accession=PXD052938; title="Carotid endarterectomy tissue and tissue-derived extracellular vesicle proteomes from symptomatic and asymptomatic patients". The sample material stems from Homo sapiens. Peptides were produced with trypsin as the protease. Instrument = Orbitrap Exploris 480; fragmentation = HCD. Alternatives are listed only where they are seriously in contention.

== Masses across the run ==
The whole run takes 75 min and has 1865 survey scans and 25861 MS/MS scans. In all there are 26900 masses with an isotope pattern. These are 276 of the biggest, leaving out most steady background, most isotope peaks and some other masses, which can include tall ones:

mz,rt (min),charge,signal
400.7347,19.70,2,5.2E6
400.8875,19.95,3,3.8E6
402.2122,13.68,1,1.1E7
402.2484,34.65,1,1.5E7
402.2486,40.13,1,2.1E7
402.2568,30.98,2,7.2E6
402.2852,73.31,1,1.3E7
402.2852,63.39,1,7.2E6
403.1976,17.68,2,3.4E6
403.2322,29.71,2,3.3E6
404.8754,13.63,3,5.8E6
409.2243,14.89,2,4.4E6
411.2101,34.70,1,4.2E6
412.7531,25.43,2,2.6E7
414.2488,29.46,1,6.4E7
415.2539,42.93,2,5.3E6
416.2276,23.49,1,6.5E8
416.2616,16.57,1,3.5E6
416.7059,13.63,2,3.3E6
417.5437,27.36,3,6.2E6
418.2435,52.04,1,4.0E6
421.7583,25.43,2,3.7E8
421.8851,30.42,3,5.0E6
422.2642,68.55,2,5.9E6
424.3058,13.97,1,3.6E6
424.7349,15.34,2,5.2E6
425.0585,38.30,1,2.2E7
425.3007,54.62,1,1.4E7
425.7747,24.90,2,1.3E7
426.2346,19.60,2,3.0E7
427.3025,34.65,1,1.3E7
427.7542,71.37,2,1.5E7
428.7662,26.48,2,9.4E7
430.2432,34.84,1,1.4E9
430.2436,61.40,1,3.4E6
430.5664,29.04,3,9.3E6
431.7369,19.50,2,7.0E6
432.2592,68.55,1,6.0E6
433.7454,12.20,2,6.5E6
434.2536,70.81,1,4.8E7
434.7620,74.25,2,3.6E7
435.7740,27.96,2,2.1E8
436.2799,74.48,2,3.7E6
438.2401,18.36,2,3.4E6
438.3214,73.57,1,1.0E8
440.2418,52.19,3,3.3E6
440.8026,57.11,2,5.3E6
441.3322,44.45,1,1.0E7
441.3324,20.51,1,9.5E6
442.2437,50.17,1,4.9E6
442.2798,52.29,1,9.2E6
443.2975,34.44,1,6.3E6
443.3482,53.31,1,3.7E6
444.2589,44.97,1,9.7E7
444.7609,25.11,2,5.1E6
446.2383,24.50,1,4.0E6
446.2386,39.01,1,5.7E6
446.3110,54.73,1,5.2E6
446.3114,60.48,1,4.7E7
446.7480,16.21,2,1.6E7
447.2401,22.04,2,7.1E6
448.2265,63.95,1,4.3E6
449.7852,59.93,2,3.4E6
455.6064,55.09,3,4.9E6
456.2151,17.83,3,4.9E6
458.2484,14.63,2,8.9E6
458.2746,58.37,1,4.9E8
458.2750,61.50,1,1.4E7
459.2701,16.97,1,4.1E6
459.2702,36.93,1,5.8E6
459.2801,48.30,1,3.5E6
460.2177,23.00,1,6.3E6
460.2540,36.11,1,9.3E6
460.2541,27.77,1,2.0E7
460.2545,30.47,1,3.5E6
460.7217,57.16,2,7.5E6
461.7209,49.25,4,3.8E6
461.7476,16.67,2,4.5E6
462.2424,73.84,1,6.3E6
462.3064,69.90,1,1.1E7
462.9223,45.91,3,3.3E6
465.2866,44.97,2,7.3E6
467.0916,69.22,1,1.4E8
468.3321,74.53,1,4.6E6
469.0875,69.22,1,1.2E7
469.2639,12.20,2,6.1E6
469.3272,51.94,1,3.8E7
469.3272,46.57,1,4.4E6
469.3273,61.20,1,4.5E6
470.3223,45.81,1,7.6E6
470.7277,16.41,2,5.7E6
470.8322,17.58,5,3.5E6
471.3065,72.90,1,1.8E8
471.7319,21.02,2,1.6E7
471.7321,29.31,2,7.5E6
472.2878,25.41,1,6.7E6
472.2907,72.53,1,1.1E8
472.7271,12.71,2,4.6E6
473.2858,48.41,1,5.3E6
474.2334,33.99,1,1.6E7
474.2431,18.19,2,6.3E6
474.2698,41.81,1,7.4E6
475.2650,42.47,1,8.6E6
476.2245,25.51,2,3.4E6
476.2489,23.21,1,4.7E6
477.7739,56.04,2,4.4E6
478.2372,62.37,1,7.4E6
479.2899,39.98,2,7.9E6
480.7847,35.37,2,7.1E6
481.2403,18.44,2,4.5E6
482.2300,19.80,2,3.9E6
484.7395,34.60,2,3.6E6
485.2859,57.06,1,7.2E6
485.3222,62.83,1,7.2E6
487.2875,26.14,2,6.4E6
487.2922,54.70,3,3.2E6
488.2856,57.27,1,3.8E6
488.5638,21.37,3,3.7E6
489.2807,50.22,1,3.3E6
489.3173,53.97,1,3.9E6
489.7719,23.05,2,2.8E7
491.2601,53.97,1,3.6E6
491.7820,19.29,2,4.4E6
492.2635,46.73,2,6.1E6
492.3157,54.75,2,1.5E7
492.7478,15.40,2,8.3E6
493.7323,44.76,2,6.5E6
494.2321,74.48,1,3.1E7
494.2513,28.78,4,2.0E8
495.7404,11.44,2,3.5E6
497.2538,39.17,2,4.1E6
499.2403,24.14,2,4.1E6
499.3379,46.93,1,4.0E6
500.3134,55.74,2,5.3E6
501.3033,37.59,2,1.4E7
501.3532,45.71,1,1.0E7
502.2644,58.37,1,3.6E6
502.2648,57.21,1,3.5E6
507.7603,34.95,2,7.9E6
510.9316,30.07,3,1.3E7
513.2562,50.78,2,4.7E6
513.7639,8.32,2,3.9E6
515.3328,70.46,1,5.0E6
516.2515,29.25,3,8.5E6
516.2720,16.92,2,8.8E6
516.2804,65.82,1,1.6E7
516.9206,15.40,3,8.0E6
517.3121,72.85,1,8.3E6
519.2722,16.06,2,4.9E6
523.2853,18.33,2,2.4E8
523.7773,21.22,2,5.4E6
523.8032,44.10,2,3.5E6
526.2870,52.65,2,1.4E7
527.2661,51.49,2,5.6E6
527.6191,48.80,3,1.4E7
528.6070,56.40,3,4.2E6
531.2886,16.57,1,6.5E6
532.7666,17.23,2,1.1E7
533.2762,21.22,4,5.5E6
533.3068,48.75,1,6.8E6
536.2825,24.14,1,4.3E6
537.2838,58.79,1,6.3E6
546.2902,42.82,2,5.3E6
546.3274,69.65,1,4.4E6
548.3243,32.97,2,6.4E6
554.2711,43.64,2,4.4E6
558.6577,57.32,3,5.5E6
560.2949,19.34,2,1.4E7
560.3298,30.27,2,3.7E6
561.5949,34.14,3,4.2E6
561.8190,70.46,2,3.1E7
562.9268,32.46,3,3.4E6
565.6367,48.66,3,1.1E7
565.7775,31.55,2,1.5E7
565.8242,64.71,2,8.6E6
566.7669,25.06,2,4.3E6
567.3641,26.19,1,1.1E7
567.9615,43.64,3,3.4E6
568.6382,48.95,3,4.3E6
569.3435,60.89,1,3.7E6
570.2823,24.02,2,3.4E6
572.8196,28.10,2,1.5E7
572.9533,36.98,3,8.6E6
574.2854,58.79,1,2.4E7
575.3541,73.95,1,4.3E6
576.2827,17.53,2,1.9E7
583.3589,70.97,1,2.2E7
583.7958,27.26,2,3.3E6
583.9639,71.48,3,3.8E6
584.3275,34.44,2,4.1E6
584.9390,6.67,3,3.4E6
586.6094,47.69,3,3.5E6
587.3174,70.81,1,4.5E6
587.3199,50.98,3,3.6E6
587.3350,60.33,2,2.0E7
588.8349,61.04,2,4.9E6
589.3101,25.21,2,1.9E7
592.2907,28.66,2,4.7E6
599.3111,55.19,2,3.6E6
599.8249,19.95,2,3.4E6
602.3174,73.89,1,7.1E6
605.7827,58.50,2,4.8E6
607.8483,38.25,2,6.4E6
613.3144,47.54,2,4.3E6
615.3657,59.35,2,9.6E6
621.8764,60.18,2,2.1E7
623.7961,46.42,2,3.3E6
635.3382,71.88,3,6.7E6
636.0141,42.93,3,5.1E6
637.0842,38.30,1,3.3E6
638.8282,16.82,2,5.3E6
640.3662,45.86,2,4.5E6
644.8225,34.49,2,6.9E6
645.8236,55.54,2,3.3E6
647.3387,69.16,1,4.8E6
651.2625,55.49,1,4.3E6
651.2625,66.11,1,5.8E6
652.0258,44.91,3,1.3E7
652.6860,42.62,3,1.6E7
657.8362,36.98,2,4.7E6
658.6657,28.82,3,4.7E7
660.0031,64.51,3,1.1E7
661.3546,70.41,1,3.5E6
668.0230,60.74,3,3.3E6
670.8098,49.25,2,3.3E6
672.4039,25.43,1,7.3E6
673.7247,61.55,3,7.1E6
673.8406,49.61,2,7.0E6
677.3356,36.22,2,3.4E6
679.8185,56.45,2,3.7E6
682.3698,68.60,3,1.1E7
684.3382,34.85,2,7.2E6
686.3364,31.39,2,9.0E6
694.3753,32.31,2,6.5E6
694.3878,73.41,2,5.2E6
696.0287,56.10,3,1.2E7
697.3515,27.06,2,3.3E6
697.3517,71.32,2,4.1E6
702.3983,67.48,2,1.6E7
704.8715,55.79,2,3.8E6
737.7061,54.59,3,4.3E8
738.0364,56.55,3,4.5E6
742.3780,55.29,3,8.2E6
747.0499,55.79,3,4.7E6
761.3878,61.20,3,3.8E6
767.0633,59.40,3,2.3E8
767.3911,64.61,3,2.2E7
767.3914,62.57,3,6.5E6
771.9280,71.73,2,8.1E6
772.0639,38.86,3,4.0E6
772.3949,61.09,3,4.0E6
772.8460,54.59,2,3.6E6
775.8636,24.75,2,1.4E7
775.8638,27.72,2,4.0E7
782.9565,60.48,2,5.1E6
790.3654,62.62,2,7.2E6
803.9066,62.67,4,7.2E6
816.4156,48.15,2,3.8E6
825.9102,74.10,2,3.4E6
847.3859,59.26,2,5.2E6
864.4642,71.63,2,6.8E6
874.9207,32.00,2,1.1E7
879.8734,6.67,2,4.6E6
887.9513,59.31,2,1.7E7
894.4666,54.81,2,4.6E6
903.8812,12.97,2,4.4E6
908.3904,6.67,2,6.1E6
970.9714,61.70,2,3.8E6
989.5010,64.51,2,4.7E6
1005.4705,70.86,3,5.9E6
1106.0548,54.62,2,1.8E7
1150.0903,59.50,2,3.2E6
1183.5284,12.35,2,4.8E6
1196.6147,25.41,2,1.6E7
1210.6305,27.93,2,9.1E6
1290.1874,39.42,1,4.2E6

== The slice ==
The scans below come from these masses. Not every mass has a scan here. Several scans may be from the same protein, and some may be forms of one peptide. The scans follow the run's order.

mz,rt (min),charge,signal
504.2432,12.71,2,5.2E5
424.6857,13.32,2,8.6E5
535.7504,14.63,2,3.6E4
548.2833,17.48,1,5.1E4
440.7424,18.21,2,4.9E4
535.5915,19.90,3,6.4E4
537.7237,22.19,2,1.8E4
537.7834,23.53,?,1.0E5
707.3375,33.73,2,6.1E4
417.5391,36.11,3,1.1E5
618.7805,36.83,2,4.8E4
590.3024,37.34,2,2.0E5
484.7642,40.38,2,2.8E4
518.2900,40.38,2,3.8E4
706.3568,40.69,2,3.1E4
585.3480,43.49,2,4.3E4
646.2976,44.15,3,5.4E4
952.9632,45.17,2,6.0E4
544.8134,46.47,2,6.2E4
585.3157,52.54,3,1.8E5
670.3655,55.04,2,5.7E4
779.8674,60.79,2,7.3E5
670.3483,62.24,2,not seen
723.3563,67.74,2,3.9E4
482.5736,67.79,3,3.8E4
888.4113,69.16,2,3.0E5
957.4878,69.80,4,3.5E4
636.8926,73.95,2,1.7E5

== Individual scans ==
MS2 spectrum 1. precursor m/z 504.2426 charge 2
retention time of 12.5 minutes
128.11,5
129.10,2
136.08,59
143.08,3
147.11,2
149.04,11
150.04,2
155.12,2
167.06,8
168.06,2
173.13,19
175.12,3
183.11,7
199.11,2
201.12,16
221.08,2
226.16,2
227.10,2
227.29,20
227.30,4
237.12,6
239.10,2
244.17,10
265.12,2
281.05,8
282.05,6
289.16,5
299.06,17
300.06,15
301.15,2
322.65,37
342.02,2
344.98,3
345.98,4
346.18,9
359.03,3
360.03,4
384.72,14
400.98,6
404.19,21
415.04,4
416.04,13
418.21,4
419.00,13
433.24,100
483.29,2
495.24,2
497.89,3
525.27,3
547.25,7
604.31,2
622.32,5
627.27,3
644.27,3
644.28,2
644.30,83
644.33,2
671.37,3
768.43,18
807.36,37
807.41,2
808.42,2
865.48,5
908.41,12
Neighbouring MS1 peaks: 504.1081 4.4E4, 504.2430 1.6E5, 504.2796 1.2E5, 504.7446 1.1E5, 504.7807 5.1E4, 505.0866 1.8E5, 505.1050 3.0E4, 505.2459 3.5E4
Matches:
1. VTYPEENR 99%
From: Urea transporter 1 (SLC14A1, Q13336)
Identified fragments:
* 644.30 = y(5)
* 136.08 = Imm-Y
* 322.65 = y(5)(2+)
* 807.36 = y(6)
* 404.19 = y(6)(2+)
* 173.13 = a(2)
* 201.12 = b(2)
* 908.41 = y(7)
* 346.18 = b(3)-H2O
* 183.11 = b(2)-H2O
* 547.25 = y(4)
* 237.12 = TY-CO internal
* 289.16 = y(2)
* 418.21 = y(3)
* 175.12 = y(1)
* 627.27 = y(5)-NH3
* 227.10 = PE internal
* 265.12 = TY internal
* 495.24 = prec-H2O(2+)
* 199.11 = PE-CO internal

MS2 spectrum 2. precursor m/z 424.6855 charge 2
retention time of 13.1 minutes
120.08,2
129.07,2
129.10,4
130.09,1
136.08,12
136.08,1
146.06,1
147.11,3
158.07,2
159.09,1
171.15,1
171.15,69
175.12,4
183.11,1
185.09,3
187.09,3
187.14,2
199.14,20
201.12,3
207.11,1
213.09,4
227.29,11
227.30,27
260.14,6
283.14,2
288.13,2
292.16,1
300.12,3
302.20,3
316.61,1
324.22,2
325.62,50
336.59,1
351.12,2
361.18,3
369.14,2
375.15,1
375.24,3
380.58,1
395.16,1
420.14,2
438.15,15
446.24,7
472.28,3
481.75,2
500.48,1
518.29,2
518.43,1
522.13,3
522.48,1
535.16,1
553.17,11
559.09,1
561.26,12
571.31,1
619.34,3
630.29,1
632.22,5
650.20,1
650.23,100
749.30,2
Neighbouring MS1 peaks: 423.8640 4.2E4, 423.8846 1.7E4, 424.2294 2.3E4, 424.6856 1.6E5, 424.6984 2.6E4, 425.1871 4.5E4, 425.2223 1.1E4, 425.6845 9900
Matches: none found

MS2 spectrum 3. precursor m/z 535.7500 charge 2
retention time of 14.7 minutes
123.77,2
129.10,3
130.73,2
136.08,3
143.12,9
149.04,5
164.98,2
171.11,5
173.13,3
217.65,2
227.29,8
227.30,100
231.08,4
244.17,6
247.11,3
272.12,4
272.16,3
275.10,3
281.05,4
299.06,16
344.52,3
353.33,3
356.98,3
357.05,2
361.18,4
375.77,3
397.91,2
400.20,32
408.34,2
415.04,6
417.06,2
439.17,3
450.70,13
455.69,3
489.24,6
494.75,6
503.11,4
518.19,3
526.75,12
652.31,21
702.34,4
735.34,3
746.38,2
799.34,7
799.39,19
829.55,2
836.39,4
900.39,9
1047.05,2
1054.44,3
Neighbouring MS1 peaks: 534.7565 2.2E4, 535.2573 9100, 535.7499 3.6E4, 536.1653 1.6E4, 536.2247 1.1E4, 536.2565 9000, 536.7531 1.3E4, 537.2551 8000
Matches:
1. GLTM(+15.99)YQGER 99%
From: Hephaestin (HEPH, Q9BQS7)
Identified fragments:
* 652.31 = y(5)
* 450.70 = y(7)(2+)
* 526.75 = prec-H2O(2+)
* 900.39 = y(7)
* 143.12 = a(2)
* 799.34 = y(6)
* 489.24 = y(4)
* 244.17 = a(3)
* 171.11 = b(2)
* 836.39 = y(7)-CH4SO
* 361.18 = y(3)
* 272.16 = b(3)
* 735.34 = y(6)-CH4SO
* 439.17 = M(+15.99)YQ internal
* 136.08 = Imm-Y

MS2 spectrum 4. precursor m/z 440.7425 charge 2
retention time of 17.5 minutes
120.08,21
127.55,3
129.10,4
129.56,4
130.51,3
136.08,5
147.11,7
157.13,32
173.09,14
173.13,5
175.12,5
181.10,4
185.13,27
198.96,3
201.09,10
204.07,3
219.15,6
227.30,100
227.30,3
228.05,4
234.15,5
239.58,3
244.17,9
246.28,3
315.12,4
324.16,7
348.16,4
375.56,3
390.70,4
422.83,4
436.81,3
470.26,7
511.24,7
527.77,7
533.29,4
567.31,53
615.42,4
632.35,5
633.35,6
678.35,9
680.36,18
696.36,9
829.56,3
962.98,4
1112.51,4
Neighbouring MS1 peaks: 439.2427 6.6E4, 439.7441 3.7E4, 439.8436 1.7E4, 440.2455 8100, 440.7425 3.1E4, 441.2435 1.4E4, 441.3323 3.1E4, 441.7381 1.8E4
Matches:
1. ALEPPEPK 99%
From: Cell division control protein 42 homolog (CDC42, P60953)
Identified fragments:
* 567.31 = y(5)
* 157.13 = a(2)
* 185.13 = b(2)
* 696.36 = y(6)
* 244.17 = y(2)
* 678.35 = y(6)-H2O
* 324.16 = EPP internal
* 470.26 = y(4)
* 147.11 = y(1)
* 129.10 = y(1)-H2O

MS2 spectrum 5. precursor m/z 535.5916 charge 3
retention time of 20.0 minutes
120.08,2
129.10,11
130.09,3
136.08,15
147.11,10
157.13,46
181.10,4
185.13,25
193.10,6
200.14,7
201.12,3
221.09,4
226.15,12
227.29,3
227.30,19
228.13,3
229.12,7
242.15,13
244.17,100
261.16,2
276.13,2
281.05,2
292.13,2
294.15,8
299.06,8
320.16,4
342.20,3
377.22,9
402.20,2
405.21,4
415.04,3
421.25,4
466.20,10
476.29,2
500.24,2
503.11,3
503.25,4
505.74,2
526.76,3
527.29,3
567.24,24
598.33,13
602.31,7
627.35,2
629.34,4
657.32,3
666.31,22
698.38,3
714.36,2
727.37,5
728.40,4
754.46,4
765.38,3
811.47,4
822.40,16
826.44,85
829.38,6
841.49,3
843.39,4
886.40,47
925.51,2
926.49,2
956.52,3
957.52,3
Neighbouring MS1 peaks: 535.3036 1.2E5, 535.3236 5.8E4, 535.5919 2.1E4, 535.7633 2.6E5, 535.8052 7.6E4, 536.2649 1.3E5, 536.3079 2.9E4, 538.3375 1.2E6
Matches:
1. C(+57.02)FPKALGYVTGDM(+15.99)K picked at isotope +2 90%
From: Urea transporter 1 (SLC14A1, Q13336)
Identified fragments:
* 886.40 = y(8)
* 567.24 = y(5)
* 666.31 = y(6)
* 822.40 = y(8)-CH4SO
* 136.08 = Imm-Y
* 242.15 = ALG internal
* 129.10 = y(1)-H2O
* 147.11 = y(1)
* 466.20 = y(4)
* 294.15 = y(2)
* 602.31 = y(6)-CH4SO
* 829.38 = y(7)
* 503.25 = y(5)-CH4SO
* 405.21 = ALGY internal
* 320.16 = GYV internal
* 130.09 = y(1)-NH3
* 765.38 = y(7)-CH4SO
* 526.76 = y(10)-H2O(2+)
* 402.20 = y(4)-CH4SO
* 500.24 = y(9)(2+)
* 120.08 = Imm-F

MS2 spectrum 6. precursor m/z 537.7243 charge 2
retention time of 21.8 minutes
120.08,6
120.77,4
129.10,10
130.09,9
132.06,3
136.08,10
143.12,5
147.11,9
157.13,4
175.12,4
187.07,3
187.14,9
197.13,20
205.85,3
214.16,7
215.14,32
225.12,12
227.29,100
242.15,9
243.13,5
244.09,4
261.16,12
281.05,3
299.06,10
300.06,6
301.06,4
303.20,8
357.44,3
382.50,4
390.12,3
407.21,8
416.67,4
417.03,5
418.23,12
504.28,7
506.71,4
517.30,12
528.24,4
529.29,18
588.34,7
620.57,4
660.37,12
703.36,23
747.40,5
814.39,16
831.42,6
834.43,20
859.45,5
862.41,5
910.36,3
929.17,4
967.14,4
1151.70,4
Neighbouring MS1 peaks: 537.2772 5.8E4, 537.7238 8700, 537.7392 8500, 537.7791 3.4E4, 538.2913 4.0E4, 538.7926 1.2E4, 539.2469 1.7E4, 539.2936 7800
Matches:
1. KMFC(+57.02)DMDK 80%
From: Tripartite motif-containing protein 43B (TRIM43B, A6NCK2) (or a close relative), if the peptide is right
Identified fragments:
* 129.10 = y(1)-H2O
* 130.09 = y(1)-NH3
* 147.11 = y(1)
* 407.21 = b(3)
* 120.08 = Imm-F
Another precursor seems to contribute: QLSSGVSEIR (2+, m/z 538.29): y(1) 175.12, b(2) 242.15, y(4) 504.28, y(6) 660.37, y(7) 747.40, y(8) 834.43

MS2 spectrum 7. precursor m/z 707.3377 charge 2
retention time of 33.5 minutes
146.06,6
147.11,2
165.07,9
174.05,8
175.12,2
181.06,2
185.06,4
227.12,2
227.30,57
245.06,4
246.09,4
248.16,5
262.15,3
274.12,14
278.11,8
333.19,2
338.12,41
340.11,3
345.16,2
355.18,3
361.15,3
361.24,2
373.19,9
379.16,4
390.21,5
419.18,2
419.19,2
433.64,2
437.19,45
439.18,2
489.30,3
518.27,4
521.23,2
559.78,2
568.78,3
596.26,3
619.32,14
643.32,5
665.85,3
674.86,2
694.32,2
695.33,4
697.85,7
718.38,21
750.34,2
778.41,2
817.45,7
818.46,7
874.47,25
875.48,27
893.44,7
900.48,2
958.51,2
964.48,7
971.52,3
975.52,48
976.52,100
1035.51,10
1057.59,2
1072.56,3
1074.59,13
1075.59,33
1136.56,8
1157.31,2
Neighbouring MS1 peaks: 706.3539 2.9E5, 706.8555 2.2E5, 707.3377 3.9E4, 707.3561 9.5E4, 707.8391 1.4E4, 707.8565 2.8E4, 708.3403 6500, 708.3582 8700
Matches:
1. SW(+3.99)TAADM(+15.99)AAQITK 40%
From: HLA class I histocompatibility antigen, A alpha chain (HLA-A, P04439) (or a close relative), if the peptide is right
Identified fragments:
* 1035.51 = y(10)
* 278.11 = b(2)
* 1136.56 = y(11)
* 964.48 = y(9)
* 893.44 = y(8)
* 248.16 = y(2)
* 379.16 = b(3)
* 1072.56 = y(11)-CH4SO
* 489.30 = y(4)
* 568.78 = y(11)(2+)
* 971.52 = y(10)-CH4SO
* 361.15 = b(3)-H2O
* 900.48 = y(9)-CH4SO
* 361.24 = y(3)
* 559.78 = y(11)-H2O(2+)
* 778.41 = y(7)
* 147.11 = y(1)

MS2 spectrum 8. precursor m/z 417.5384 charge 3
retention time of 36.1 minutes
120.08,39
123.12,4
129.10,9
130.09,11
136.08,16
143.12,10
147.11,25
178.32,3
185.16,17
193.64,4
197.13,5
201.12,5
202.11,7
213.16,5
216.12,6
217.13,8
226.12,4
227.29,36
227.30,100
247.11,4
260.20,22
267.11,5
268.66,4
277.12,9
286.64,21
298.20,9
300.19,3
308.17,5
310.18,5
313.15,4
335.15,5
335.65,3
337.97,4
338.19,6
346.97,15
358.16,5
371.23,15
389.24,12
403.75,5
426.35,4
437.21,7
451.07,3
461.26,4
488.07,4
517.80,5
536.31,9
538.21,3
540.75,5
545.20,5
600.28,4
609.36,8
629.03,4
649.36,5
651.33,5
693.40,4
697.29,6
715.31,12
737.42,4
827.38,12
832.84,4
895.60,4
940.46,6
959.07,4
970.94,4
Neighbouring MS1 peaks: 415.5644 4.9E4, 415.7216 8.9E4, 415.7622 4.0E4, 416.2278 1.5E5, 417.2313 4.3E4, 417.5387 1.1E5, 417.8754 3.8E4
Matches:
1. GIHEYDFEIK 99%
From: Guanine nucleotide-binding protein subunit alpha-13 (GNA13, Q14344)
Identified fragments:
* 120.08 = Imm-F
* 147.11 = y(1)
* 260.20 = y(2)
* 136.08 = Imm-Y
* 371.23 = y(3)-H2O
* 715.31 = b(6)
* 389.24 = y(3)
* 130.09 = y(1)-NH3
* 143.12 = a(2)
* 536.31 = y(4)
* 129.10 = y(1)-H2O
* 437.21 = b(4)
* 697.29 = b(6)-H2O
* 545.20 = HEYD internal
* 540.75 = y(8)(2+)
* 358.16 = b(6)(2+)
* 651.33 = y(5)
* 308.17 = b(3)
* 600.28 = b(5)
* 268.66 = y(4)(2+)

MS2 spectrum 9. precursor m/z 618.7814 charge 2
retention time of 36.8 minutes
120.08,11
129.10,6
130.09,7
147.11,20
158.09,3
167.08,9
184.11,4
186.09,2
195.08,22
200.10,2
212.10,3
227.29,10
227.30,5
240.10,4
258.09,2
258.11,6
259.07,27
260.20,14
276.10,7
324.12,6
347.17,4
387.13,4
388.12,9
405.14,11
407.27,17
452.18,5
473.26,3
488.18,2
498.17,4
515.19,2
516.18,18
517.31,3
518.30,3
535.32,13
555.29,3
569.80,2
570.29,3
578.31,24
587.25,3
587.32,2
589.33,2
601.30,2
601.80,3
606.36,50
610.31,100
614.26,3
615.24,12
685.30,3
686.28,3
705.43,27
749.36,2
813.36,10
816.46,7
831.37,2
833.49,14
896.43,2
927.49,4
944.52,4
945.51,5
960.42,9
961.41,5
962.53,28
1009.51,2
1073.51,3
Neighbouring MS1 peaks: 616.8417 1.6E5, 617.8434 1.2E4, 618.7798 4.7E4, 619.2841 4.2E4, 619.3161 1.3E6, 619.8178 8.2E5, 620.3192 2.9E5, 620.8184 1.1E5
Matches: no reliable match

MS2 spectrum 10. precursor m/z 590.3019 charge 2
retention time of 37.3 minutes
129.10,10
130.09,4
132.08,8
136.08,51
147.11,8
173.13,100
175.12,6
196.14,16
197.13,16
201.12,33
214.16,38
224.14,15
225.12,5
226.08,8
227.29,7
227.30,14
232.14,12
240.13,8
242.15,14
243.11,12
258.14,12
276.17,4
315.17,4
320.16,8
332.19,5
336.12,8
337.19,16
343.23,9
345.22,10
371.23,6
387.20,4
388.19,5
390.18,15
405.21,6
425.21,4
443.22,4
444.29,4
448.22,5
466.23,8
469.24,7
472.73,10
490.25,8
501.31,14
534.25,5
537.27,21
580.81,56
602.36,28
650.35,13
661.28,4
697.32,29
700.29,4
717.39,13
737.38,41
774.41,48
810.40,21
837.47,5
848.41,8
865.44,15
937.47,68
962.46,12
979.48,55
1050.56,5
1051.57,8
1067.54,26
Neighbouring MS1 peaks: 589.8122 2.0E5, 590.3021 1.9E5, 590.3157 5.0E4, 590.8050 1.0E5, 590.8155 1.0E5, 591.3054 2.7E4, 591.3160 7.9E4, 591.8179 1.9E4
Matches:
1. SLNQSLAEW(+3.99)K 90%
From: Sodium/potassium-transporting ATPase subunit beta-3 (ATP1B3, P54709)
Identified fragments:
* 173.13 = a(2)
* 979.48 = y(8)
* 737.38 = y(6)
* 201.12 = b(2)
* 537.27 = y(4)
* 337.19 = y(2)
* 865.44 = y(7)
* 650.35 = y(5)
* 962.46 = y(8)-NH3
* 129.10 = y(1)-H2O
* 848.41 = y(7)-NH3
* 147.11 = y(1)
* 466.23 = y(3)
* 490.25 = y(8)(2+)
* 320.16 = y(2)-NH3
* 448.22 = y(3)-H2O
* 315.17 = b(3)
* 443.22 = b(4)
* 130.09 = y(1)-NH3
* 425.21 = b(4)-H2O

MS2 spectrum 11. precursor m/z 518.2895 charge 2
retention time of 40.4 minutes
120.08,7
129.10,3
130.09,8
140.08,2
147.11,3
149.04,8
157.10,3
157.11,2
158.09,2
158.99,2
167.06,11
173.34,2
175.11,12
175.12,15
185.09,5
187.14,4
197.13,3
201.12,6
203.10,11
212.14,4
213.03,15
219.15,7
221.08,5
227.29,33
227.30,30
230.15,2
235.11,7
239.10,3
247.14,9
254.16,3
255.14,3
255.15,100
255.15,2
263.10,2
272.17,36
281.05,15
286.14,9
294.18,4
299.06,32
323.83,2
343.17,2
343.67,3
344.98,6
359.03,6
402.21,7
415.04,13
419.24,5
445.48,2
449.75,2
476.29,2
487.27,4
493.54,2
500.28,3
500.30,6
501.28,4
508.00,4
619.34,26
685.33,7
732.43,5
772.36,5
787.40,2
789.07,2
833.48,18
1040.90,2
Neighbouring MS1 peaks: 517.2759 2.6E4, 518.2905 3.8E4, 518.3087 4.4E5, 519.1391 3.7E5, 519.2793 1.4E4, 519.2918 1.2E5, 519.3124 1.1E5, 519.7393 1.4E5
Matches:
1. TTTLPVEFK 99%
From: CCN family member 2 (CCN2, P29279)
Identified fragments:
* 619.34 = y(5)
* 833.48 = y(7)
* 175.11 = a(2)
* 203.10 = b(2)
* 286.14 = b(3)-H2O
* 130.09 = y(1)-NH3
* 120.08 = Imm-F
* 185.09 = b(2)-H2O
* 732.43 = y(6)
* 294.18 = y(2)
* 129.10 = y(1)-H2O
* 147.11 = y(1)

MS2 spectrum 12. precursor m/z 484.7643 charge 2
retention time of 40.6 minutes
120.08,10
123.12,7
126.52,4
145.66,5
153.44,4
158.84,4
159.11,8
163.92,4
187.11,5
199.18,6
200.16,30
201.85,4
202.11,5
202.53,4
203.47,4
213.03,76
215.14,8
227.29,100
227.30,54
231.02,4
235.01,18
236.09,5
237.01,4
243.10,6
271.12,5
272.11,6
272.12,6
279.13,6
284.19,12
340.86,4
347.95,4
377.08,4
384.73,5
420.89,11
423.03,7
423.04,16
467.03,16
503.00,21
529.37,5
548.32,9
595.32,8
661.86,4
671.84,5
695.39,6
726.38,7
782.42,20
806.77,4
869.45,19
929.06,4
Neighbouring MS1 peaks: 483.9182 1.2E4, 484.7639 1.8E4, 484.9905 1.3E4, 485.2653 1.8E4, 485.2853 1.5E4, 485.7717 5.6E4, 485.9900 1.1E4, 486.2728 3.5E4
Matches:
1. VSSFLRPY 90%
From: Signal peptide, CUB and EGF-like domain-containing protein 3 (SCUBE3, Q8IX30)
Identified fragments:
* 782.42 = y(6)
* 869.45 = y(7)
* 120.08 = Imm-F
* 548.32 = y(4)
* 159.11 = a(2)
* 279.13 = y(2)
* 695.39 = y(5)
* 187.11 = b(2)

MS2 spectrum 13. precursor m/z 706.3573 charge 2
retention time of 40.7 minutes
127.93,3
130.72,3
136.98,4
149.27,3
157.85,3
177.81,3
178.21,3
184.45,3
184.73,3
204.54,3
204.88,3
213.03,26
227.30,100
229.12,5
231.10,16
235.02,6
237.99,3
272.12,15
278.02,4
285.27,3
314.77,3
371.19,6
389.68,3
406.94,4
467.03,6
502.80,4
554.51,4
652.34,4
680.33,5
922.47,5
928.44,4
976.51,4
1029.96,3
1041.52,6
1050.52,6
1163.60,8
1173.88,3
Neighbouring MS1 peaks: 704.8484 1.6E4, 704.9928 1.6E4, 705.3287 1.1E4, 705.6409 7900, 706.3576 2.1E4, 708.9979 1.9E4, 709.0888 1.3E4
Matches:
1. GDVVLQSDHVIET 90%
From: Unconventional myosin-Ic (MYO1C, O00159)
Identified fragments:
* 231.10 = y(2)-H2O
* 272.12 = b(3)
* 1163.60 = b(11)
* 1050.52 = b(10)
* 1041.52 = y(9)
* 371.19 = b(4)
* 928.44 = y(8)

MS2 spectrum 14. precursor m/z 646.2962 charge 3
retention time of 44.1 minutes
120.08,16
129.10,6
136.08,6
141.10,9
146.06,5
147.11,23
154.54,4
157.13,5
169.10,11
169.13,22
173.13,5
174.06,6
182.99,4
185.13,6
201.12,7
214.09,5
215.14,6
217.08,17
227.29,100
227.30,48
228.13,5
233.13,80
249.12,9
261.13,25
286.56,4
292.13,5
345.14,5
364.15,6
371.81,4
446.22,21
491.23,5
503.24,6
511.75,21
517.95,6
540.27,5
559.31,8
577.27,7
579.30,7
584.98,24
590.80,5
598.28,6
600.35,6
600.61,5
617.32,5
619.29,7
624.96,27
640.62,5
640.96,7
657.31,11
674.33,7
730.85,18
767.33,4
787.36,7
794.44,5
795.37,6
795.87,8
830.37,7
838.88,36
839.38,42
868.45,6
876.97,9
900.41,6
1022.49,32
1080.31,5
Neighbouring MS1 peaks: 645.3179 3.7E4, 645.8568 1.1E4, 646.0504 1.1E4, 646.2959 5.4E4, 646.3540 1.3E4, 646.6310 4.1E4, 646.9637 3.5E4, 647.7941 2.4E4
Matches:
1. M(+15.99)ISEFTW(+3.99)PNHDLPSDK 85%
From: Unconventional myosin-Id (MYO1D, O94832)
Identified fragments:
* 233.13 = a(2)
* 839.38 = y(14)(2+) M+1
* 838.88 = y(14)(2+)
* 1022.49 = y(9)
* 624.96 = prec-CH4SO(3+)
* 261.13 = b(2)
* 147.11 = y(1)
* 511.75 = y(9)(2+)
* 446.22 = y(4)
* 730.85 = y(12)(2+)
* 120.08 = Imm-F
* 657.31 = y(11)(2+)
* 795.87 = y(13)(2+) M+1
* 559.31 = y(5)
* 640.96 = prec-NH3(3+) M+1
* 577.27 = PNHDL internal
* 830.37 = y(14)-NH3(2+)
* 674.33 = y(6)
* 129.10 = y(1)-H2O
* 364.15 = SEF internal
* 503.24 = y(9)-NH3(2+)
* 795.37 = y(13)(2+)
* 598.28 = y(10)-NH3(2+)
* 640.62 = prec-NH3(3+)

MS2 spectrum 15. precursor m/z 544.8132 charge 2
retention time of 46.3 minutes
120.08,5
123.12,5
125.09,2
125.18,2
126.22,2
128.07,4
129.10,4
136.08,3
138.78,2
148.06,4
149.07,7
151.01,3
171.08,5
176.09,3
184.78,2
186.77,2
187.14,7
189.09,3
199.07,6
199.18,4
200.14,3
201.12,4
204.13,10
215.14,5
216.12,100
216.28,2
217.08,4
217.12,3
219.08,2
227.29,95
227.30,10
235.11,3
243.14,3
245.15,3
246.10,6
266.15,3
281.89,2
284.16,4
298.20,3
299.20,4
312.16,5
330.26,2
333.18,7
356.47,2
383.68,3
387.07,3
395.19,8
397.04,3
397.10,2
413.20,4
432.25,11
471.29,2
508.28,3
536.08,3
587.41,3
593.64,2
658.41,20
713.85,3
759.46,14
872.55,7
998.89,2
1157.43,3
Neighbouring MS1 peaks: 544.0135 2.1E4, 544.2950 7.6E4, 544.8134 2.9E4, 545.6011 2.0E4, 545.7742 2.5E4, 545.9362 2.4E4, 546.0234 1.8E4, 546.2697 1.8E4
Matches:
1. ESLTLIVEGK 99%
From: CD166 antigen (ALCAM, Q13740)
Identified fragments:
* 658.41 = y(6)
* 759.46 = y(7)
* 432.25 = y(4)
* 204.13 = y(2)
* 872.55 = y(8)
* 333.18 = y(3)
* 199.07 = b(2)-H2O
* 312.16 = b(3)-H2O
* 413.20 = b(4)-H2O
* 217.08 = b(2)
* 129.10 = y(1)-H2O
* 189.09 = a(2)
* 471.29 = y(9)-H2O(2+)

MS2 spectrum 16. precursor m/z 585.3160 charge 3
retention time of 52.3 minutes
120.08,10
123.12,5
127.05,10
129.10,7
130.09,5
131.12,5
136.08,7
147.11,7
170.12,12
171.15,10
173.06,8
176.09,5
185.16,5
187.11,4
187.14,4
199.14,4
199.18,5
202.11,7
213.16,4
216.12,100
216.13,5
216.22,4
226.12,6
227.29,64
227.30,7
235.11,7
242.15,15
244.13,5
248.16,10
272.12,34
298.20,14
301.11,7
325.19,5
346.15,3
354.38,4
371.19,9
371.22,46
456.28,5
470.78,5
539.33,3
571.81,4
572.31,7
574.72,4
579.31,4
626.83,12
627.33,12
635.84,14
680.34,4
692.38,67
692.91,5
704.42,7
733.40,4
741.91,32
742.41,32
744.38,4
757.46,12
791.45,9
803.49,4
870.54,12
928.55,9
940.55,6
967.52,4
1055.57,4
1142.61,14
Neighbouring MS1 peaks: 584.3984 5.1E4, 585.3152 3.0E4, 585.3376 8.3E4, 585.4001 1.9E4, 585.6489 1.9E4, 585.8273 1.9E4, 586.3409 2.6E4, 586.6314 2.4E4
Matches:
1. GDVVLQSDHVIETLTK 99%
From: Unconventional myosin-Ic (MYO1C, O00159)
Identified fragments:
* 692.38 = y(12)(2+)
* 272.12 = b(3)
* 741.91 = y(13)(2+)
* 742.41 = y(13)(2+) M+1
* 635.84 = y(11)(2+)
* 1142.61 = y(10)
* 627.33 = y(11)-NH3(2+)
* 626.83 = y(11)-H2O(2+)
* 248.16 = y(2)
* 371.19 = b(4)
* 791.45 = y(14)(2+)
* 173.06 = b(2)
* 147.11 = y(1)
* 704.42 = y(6)
* 129.10 = y(1)-H2O
* 940.55 = y(8)
* 244.13 = a(3)
* 470.78 = y(8)(2+)
* 130.09 = y(1)-NH3
* 803.49 = y(7)
* 733.40 = y(13)-NH3(2+)
* 1055.57 = y(9)
* 579.31 = prec-H2O(3+)
* 571.81 = y(10)(2+)

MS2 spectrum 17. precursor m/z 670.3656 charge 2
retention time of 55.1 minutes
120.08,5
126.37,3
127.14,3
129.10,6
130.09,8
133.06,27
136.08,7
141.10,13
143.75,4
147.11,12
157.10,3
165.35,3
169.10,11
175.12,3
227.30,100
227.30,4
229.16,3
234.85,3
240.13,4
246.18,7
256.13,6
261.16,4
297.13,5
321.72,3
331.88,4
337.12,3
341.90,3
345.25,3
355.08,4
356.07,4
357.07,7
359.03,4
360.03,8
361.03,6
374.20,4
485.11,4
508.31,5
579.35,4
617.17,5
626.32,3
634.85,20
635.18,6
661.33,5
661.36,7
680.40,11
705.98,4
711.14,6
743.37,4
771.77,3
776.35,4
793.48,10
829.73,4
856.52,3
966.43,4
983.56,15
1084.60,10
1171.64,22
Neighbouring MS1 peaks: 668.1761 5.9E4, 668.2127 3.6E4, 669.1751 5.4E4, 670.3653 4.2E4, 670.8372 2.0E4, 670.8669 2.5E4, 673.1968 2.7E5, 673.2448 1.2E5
Matches:
1. APSTW(+3.99)LTAYVVK 90%
From: Complement C3 (C3, P01024)
Identified fragments:
* 1171.64 = y(10)
* 634.85 = y(11)(2+)
* 983.56 = y(8)
* 141.10 = a(2)
* 147.11 = y(1)
* 169.10 = b(2)
* 680.40 = y(6)
* 793.48 = y(7)
* 1084.60 = y(9)
* 130.09 = y(1)-NH3
* 246.18 = y(2)
* 136.08 = Imm-Y
* 661.36 = prec-H2O(2+)
* 256.13 = b(3)
* 129.10 = y(1)-H2O
* 508.31 = y(4)
* 743.37 = b(7)-H2O
* 579.35 = y(5)
* 229.16 = y(2)-NH3
* 345.25 = y(3)

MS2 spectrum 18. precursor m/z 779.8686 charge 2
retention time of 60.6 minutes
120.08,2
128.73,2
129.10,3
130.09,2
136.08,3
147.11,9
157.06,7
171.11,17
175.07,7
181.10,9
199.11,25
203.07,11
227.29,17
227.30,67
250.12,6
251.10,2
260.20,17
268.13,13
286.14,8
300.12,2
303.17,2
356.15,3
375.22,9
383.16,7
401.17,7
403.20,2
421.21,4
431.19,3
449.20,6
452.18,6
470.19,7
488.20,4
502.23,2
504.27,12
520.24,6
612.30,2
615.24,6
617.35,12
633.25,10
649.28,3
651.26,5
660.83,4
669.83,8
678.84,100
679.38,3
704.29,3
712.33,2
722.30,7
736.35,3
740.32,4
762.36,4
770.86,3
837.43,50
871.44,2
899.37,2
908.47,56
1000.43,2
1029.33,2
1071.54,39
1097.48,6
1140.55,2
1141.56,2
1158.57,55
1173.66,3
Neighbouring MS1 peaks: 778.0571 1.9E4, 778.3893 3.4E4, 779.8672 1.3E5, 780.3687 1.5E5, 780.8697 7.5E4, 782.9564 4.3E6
Matches:
1. SDPTSYAGYIEDLK 99%
From: Sodium/potassium-transporting ATPase subunit beta-3 (ATP1B3, P54709)
Identified fragments:
* 678.84 = y(12)(2+)
* 908.47 = y(8)
* 1158.57 = y(10)
* 837.43 = y(7)
* 1071.54 = y(9)
* 199.11 = PT internal
* 260.20 = y(2)
* 171.11 = PT-CO internal
* 268.13 = PTS-H2O internal
* 504.27 = y(4)
* 617.35 = y(5)
* 203.07 = b(2)
* 633.25 = b(6)-H2O
* 147.11 = y(1)
* 181.10 = PT-H2O internal
* 375.22 = y(3)
* 669.83 = y(12)-H2O(2+)
* 286.14 = PTS internal
* 722.30 = b(7)
* 383.16 = b(4)-H2O
* 470.19 = b(5)-H2O
* 401.17 = b(4)
* 175.07 = a(2)
* 520.24 = PTSYA internal
* 449.20 = PTSY internal
* 651.26 = b(6)
* 488.20 = b(5)
* 770.86 = prec-H2O(2+)
* 736.35 = y(13)(2+)
* 136.08 = Imm-Y
* 129.10 = y(1)-H2O
* 704.29 = b(7)-H2O
* 1141.56 = y(10)-H2O M+1
* 300.12 = b(3)
* 1140.55 = y(10)-H2O
* 251.10 = SY internal
* 130.09 = y(1)-NH3

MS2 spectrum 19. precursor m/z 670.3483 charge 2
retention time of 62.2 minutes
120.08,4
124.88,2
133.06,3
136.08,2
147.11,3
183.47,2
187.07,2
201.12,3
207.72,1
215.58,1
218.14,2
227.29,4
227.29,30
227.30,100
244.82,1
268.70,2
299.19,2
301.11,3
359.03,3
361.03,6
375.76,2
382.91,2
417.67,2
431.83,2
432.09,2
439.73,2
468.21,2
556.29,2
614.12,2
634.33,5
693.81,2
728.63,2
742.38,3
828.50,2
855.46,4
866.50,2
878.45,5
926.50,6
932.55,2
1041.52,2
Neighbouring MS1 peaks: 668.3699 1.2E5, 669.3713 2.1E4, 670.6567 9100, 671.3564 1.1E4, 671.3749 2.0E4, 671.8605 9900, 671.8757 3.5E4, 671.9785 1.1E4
Matches:
1. GENLAIGFDIYK 90%
From: Calpain-5 (CAPN5, O15484)
Identified fragments:
* 926.50 = y(8)
* 120.08 = Imm-F
* 855.46 = y(7)
* 742.38 = y(6)
* 147.11 = y(1)
* 301.11 = b(3)
* 468.21 = b(5)-NH3
* 136.08 = Imm-Y
* 187.07 = b(2)

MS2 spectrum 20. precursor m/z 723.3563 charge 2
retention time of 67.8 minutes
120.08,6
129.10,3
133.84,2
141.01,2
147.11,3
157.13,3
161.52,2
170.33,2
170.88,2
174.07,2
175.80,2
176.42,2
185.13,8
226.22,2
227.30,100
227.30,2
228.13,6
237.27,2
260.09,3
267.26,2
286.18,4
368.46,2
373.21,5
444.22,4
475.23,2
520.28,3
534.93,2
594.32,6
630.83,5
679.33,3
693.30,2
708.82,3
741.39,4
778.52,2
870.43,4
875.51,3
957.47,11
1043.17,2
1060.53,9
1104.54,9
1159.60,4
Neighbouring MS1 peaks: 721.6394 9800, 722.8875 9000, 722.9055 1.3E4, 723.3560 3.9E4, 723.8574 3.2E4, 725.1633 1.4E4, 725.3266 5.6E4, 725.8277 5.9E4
Matches:
1. AGVNFSEFTGVW(+3.99)K 85%
From: Programmed cell death protein 6 (PDCD6, O75340)
Identified fragments:
* 957.47 = y(8)
* 1104.54 = y(9)
* 120.08 = Imm-F
* 228.13 = b(3)
* 594.32 = y(5)
* 870.43 = y(7)
* 741.39 = y(6)
* 147.11 = y(1)
* 129.10 = y(1)-H2O
* 679.33 = y(12)-NH3(2+)

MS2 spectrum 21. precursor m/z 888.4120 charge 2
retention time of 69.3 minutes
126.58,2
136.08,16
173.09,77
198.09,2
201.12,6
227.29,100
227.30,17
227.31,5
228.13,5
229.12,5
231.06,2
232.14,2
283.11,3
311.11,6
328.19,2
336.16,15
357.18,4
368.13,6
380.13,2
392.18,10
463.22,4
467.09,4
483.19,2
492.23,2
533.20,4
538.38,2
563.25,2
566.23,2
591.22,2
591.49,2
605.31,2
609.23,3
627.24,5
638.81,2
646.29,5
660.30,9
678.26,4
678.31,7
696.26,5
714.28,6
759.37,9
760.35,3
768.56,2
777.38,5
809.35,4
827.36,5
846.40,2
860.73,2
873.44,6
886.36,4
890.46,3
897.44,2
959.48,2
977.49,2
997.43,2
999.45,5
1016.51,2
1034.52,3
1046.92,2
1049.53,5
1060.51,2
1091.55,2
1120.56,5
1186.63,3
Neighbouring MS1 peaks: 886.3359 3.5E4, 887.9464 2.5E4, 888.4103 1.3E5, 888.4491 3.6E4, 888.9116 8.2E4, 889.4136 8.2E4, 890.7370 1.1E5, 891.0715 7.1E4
Matches:
1. DLYANTVLSGGTTM(+15.99)YPG 99%
From: Actin, cytoplasmic 2 (ACTG1, P63261) (or a close relative)
Identified fragments:
* 173.09 = y(2)
* 136.08 = Imm-Y
* 336.16 = y(3)
* 392.18 = b(3)
* 759.37 = b(7)-H2O
* 660.30 = b(6)-H2O
* 678.31 = b(6)
* 311.11 = M(+15.99)Y internal
* 873.44 = b(8)-NH3
* 201.12 = a(2)
* 777.38 = b(7)
* 229.12 = b(2)
* 999.45 = y(10)
* 886.36 = y(9)
* 463.22 = b(4)
* 760.35 = b(7)-NH3
* 283.11 = M(+15.99)Y-CO internal
* 890.46 = b(8)
* 1034.52 = b(10)
* 959.48 = b(9)-H2O
* 1016.51 = b(10)-H2O
* 977.49 = b(9)
* 483.19 = y(4)
* 566.23 = y(5)-H2O

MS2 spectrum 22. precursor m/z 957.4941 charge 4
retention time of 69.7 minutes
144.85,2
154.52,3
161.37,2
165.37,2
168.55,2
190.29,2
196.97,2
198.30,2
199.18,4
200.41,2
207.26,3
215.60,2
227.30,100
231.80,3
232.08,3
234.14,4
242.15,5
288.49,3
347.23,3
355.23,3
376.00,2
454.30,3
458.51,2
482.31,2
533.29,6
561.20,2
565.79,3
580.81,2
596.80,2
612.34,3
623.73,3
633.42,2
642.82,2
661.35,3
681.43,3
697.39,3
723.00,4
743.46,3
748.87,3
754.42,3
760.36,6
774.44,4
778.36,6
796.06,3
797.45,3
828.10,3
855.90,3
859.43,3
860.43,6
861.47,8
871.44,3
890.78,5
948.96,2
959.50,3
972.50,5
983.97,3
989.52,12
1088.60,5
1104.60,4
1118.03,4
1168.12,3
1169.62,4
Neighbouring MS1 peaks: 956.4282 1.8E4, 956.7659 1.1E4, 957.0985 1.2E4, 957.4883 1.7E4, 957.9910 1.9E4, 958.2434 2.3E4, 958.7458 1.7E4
Matches:
1. IIGAVDQIQLTQAQLEERQAEM(+15.99)EGAVQSIQGELSK 90%
From: Caveolae-associated protein 1 (CAVIN1, Q6NZI2)
Identified fragments:
* 989.52 = y(9)
* 861.47 = y(8)
* 533.29 = y(5)
* 972.50 = y(9)-NH3
* 242.15 = IGA internal
* 1088.60 = y(10)
* 199.18 = a(2)
* 774.44 = y(7)
* 1118.03 = y(20)(2+)
* 234.14 = y(2)
* 697.39 = b(7)
* 347.23 = y(3)
* 454.30 = b(5)
* 1168.12 = b(21)(2+)
* 355.23 = b(4)
* 661.35 = y(6)

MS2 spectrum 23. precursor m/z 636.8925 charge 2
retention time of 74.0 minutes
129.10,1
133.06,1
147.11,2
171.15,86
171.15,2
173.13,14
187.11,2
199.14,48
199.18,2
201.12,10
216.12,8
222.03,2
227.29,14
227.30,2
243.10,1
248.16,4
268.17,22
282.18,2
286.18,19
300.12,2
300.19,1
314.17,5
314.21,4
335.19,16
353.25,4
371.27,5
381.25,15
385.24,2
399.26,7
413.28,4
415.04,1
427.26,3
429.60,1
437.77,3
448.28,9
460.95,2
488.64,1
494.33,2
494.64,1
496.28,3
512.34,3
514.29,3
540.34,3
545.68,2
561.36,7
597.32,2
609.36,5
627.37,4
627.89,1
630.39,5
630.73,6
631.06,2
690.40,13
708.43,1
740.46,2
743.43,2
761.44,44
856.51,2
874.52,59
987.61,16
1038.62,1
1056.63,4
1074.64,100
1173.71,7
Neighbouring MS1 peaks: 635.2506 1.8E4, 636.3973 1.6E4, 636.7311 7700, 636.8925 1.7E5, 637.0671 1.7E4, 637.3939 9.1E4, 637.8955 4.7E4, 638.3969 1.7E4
Matches:
1. VVSIIAELLSTK 99%
From: Unconventional myosin-Id (MYO1D, O94832)
Identified fragments:
* 1074.64 = y(10)
* 171.15 = a(2)
* 874.52 = y(8)
* 199.14 = b(2)
* 761.44 = y(7)
* 268.17 = b(3)-H2O
* 286.18 = b(3)
* 335.19 = y(3)
* 987.61 = y(9)
* 381.25 = b(4)-H2O
* 173.13 = SI-CO internal
* 690.40 = y(6)
* 201.12 = SI internal
* 448.28 = y(4)
* 399.26 = b(4)
* 561.36 = y(5)
* 1173.71 = y(11)
* 371.27 = a(4)
* 314.17 = IAE internal
* 314.21 = SII internal
* 413.28 = VSII internal
* 1056.63 = y(10)-H2O
* 248.16 = y(2)
* 427.26 = IIAE internal
* 437.77 = y(8)(2+)
* 512.34 = b(5)
* 187.11 = VS internal
* 282.18 = VSI-H2O internal
* 385.24 = SIIA internal
* 494.33 = b(5)-H2O
* 856.51 = y(8)-H2O
* 147.11 = y(1)
* 743.43 = y(7)-H2O
* 129.10 = y(1)-H2O
* 627.89 = prec-H2O(2+)
* 300.19 = VSI internal

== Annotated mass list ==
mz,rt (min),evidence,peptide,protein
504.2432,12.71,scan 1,VTYPEENR,SLC14A1
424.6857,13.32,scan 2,no label,-
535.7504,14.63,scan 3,GLTM(+15.99)YQGER,HEPH
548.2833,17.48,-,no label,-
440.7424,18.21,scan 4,ALEPPEPK,CDC42
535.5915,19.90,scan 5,C(+57.02)FPKALGYVTGDM(+15.99)K picked at isotope +2,SLC14A1
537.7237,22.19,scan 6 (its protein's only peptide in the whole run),KMFC(+57.02)DMDK (uncertain),"TRIM43B (or a close relative), if the peptide is right (rests on one peptide)"
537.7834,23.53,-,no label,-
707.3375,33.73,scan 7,SW(+3.99)TAADM(+15.99)AAQITK (only a guess),"HLA-A (or a close relative), if the peptide is right"
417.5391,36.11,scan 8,GIHEYDFEIK,GNA13
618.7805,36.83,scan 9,no label,-
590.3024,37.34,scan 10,SLNQSLAEW(+3.99)K,ATP1B3
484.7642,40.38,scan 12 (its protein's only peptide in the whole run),VSSFLRPY,SCUBE3 (rests on one peptide)
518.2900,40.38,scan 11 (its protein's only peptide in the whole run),TTTLPVEFK,CCN2 (rests on one peptide)
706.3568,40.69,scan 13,GDVVLQSDHVIET,MYO1C
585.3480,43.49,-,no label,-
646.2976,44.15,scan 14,M(+15.99)ISEFTW(+3.99)PNHDLPSDK,MYO1D
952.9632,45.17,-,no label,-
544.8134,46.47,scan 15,ESLTLIVEGK,ALCAM
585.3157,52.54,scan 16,GDVVLQSDHVIETLTK,MYO1C
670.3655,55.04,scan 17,APSTW(+3.99)LTAYVVK,C3
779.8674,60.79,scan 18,SDPTSYAGYIEDLK,ATP1B3
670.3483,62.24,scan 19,GENLAIGFDIYK,CAPN5
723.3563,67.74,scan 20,AGVNFSEFTGVW(+3.99)K,PDCD6
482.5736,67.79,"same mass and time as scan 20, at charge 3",AGVNFSEFTGVW(+3.99)K,PDCD6
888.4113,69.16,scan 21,DLYANTVLSGGTTM(+15.99)YPG,ACTG1 (or a close relative)
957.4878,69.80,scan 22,IIGAVDQIQLTQAQLEERQAEM(+15.99)EGAVQSIQGELSK,CAVIN1
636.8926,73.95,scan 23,VVSIIAELLSTK,MYO1D

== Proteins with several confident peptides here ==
- Scans 1 and 5: 2 peptides of Urea transporter 1 (SLC14A1, Q13336). These scans cover residues 30-43 and 367-374 of its 389 residues.
- Scans 10 and 18: 2 peptides of Sodium/potassium-transporting ATPase subunit beta-3 (ATP1B3, P54709). These scans cover residues 8-17 and 98-111 of its 279 residues.
- Scans 13 and 16: 2 peptides of Unconventional myosin-Ic (MYO1C, O00159). These scans cover residues 990-1005 of its 1063 residues.
- Scans 14 and 23: 2 peptides of Unconventional myosin-Id (MYO1D, O94832). These scans cover residues 296-307 and 641-656 of its 1006 residues.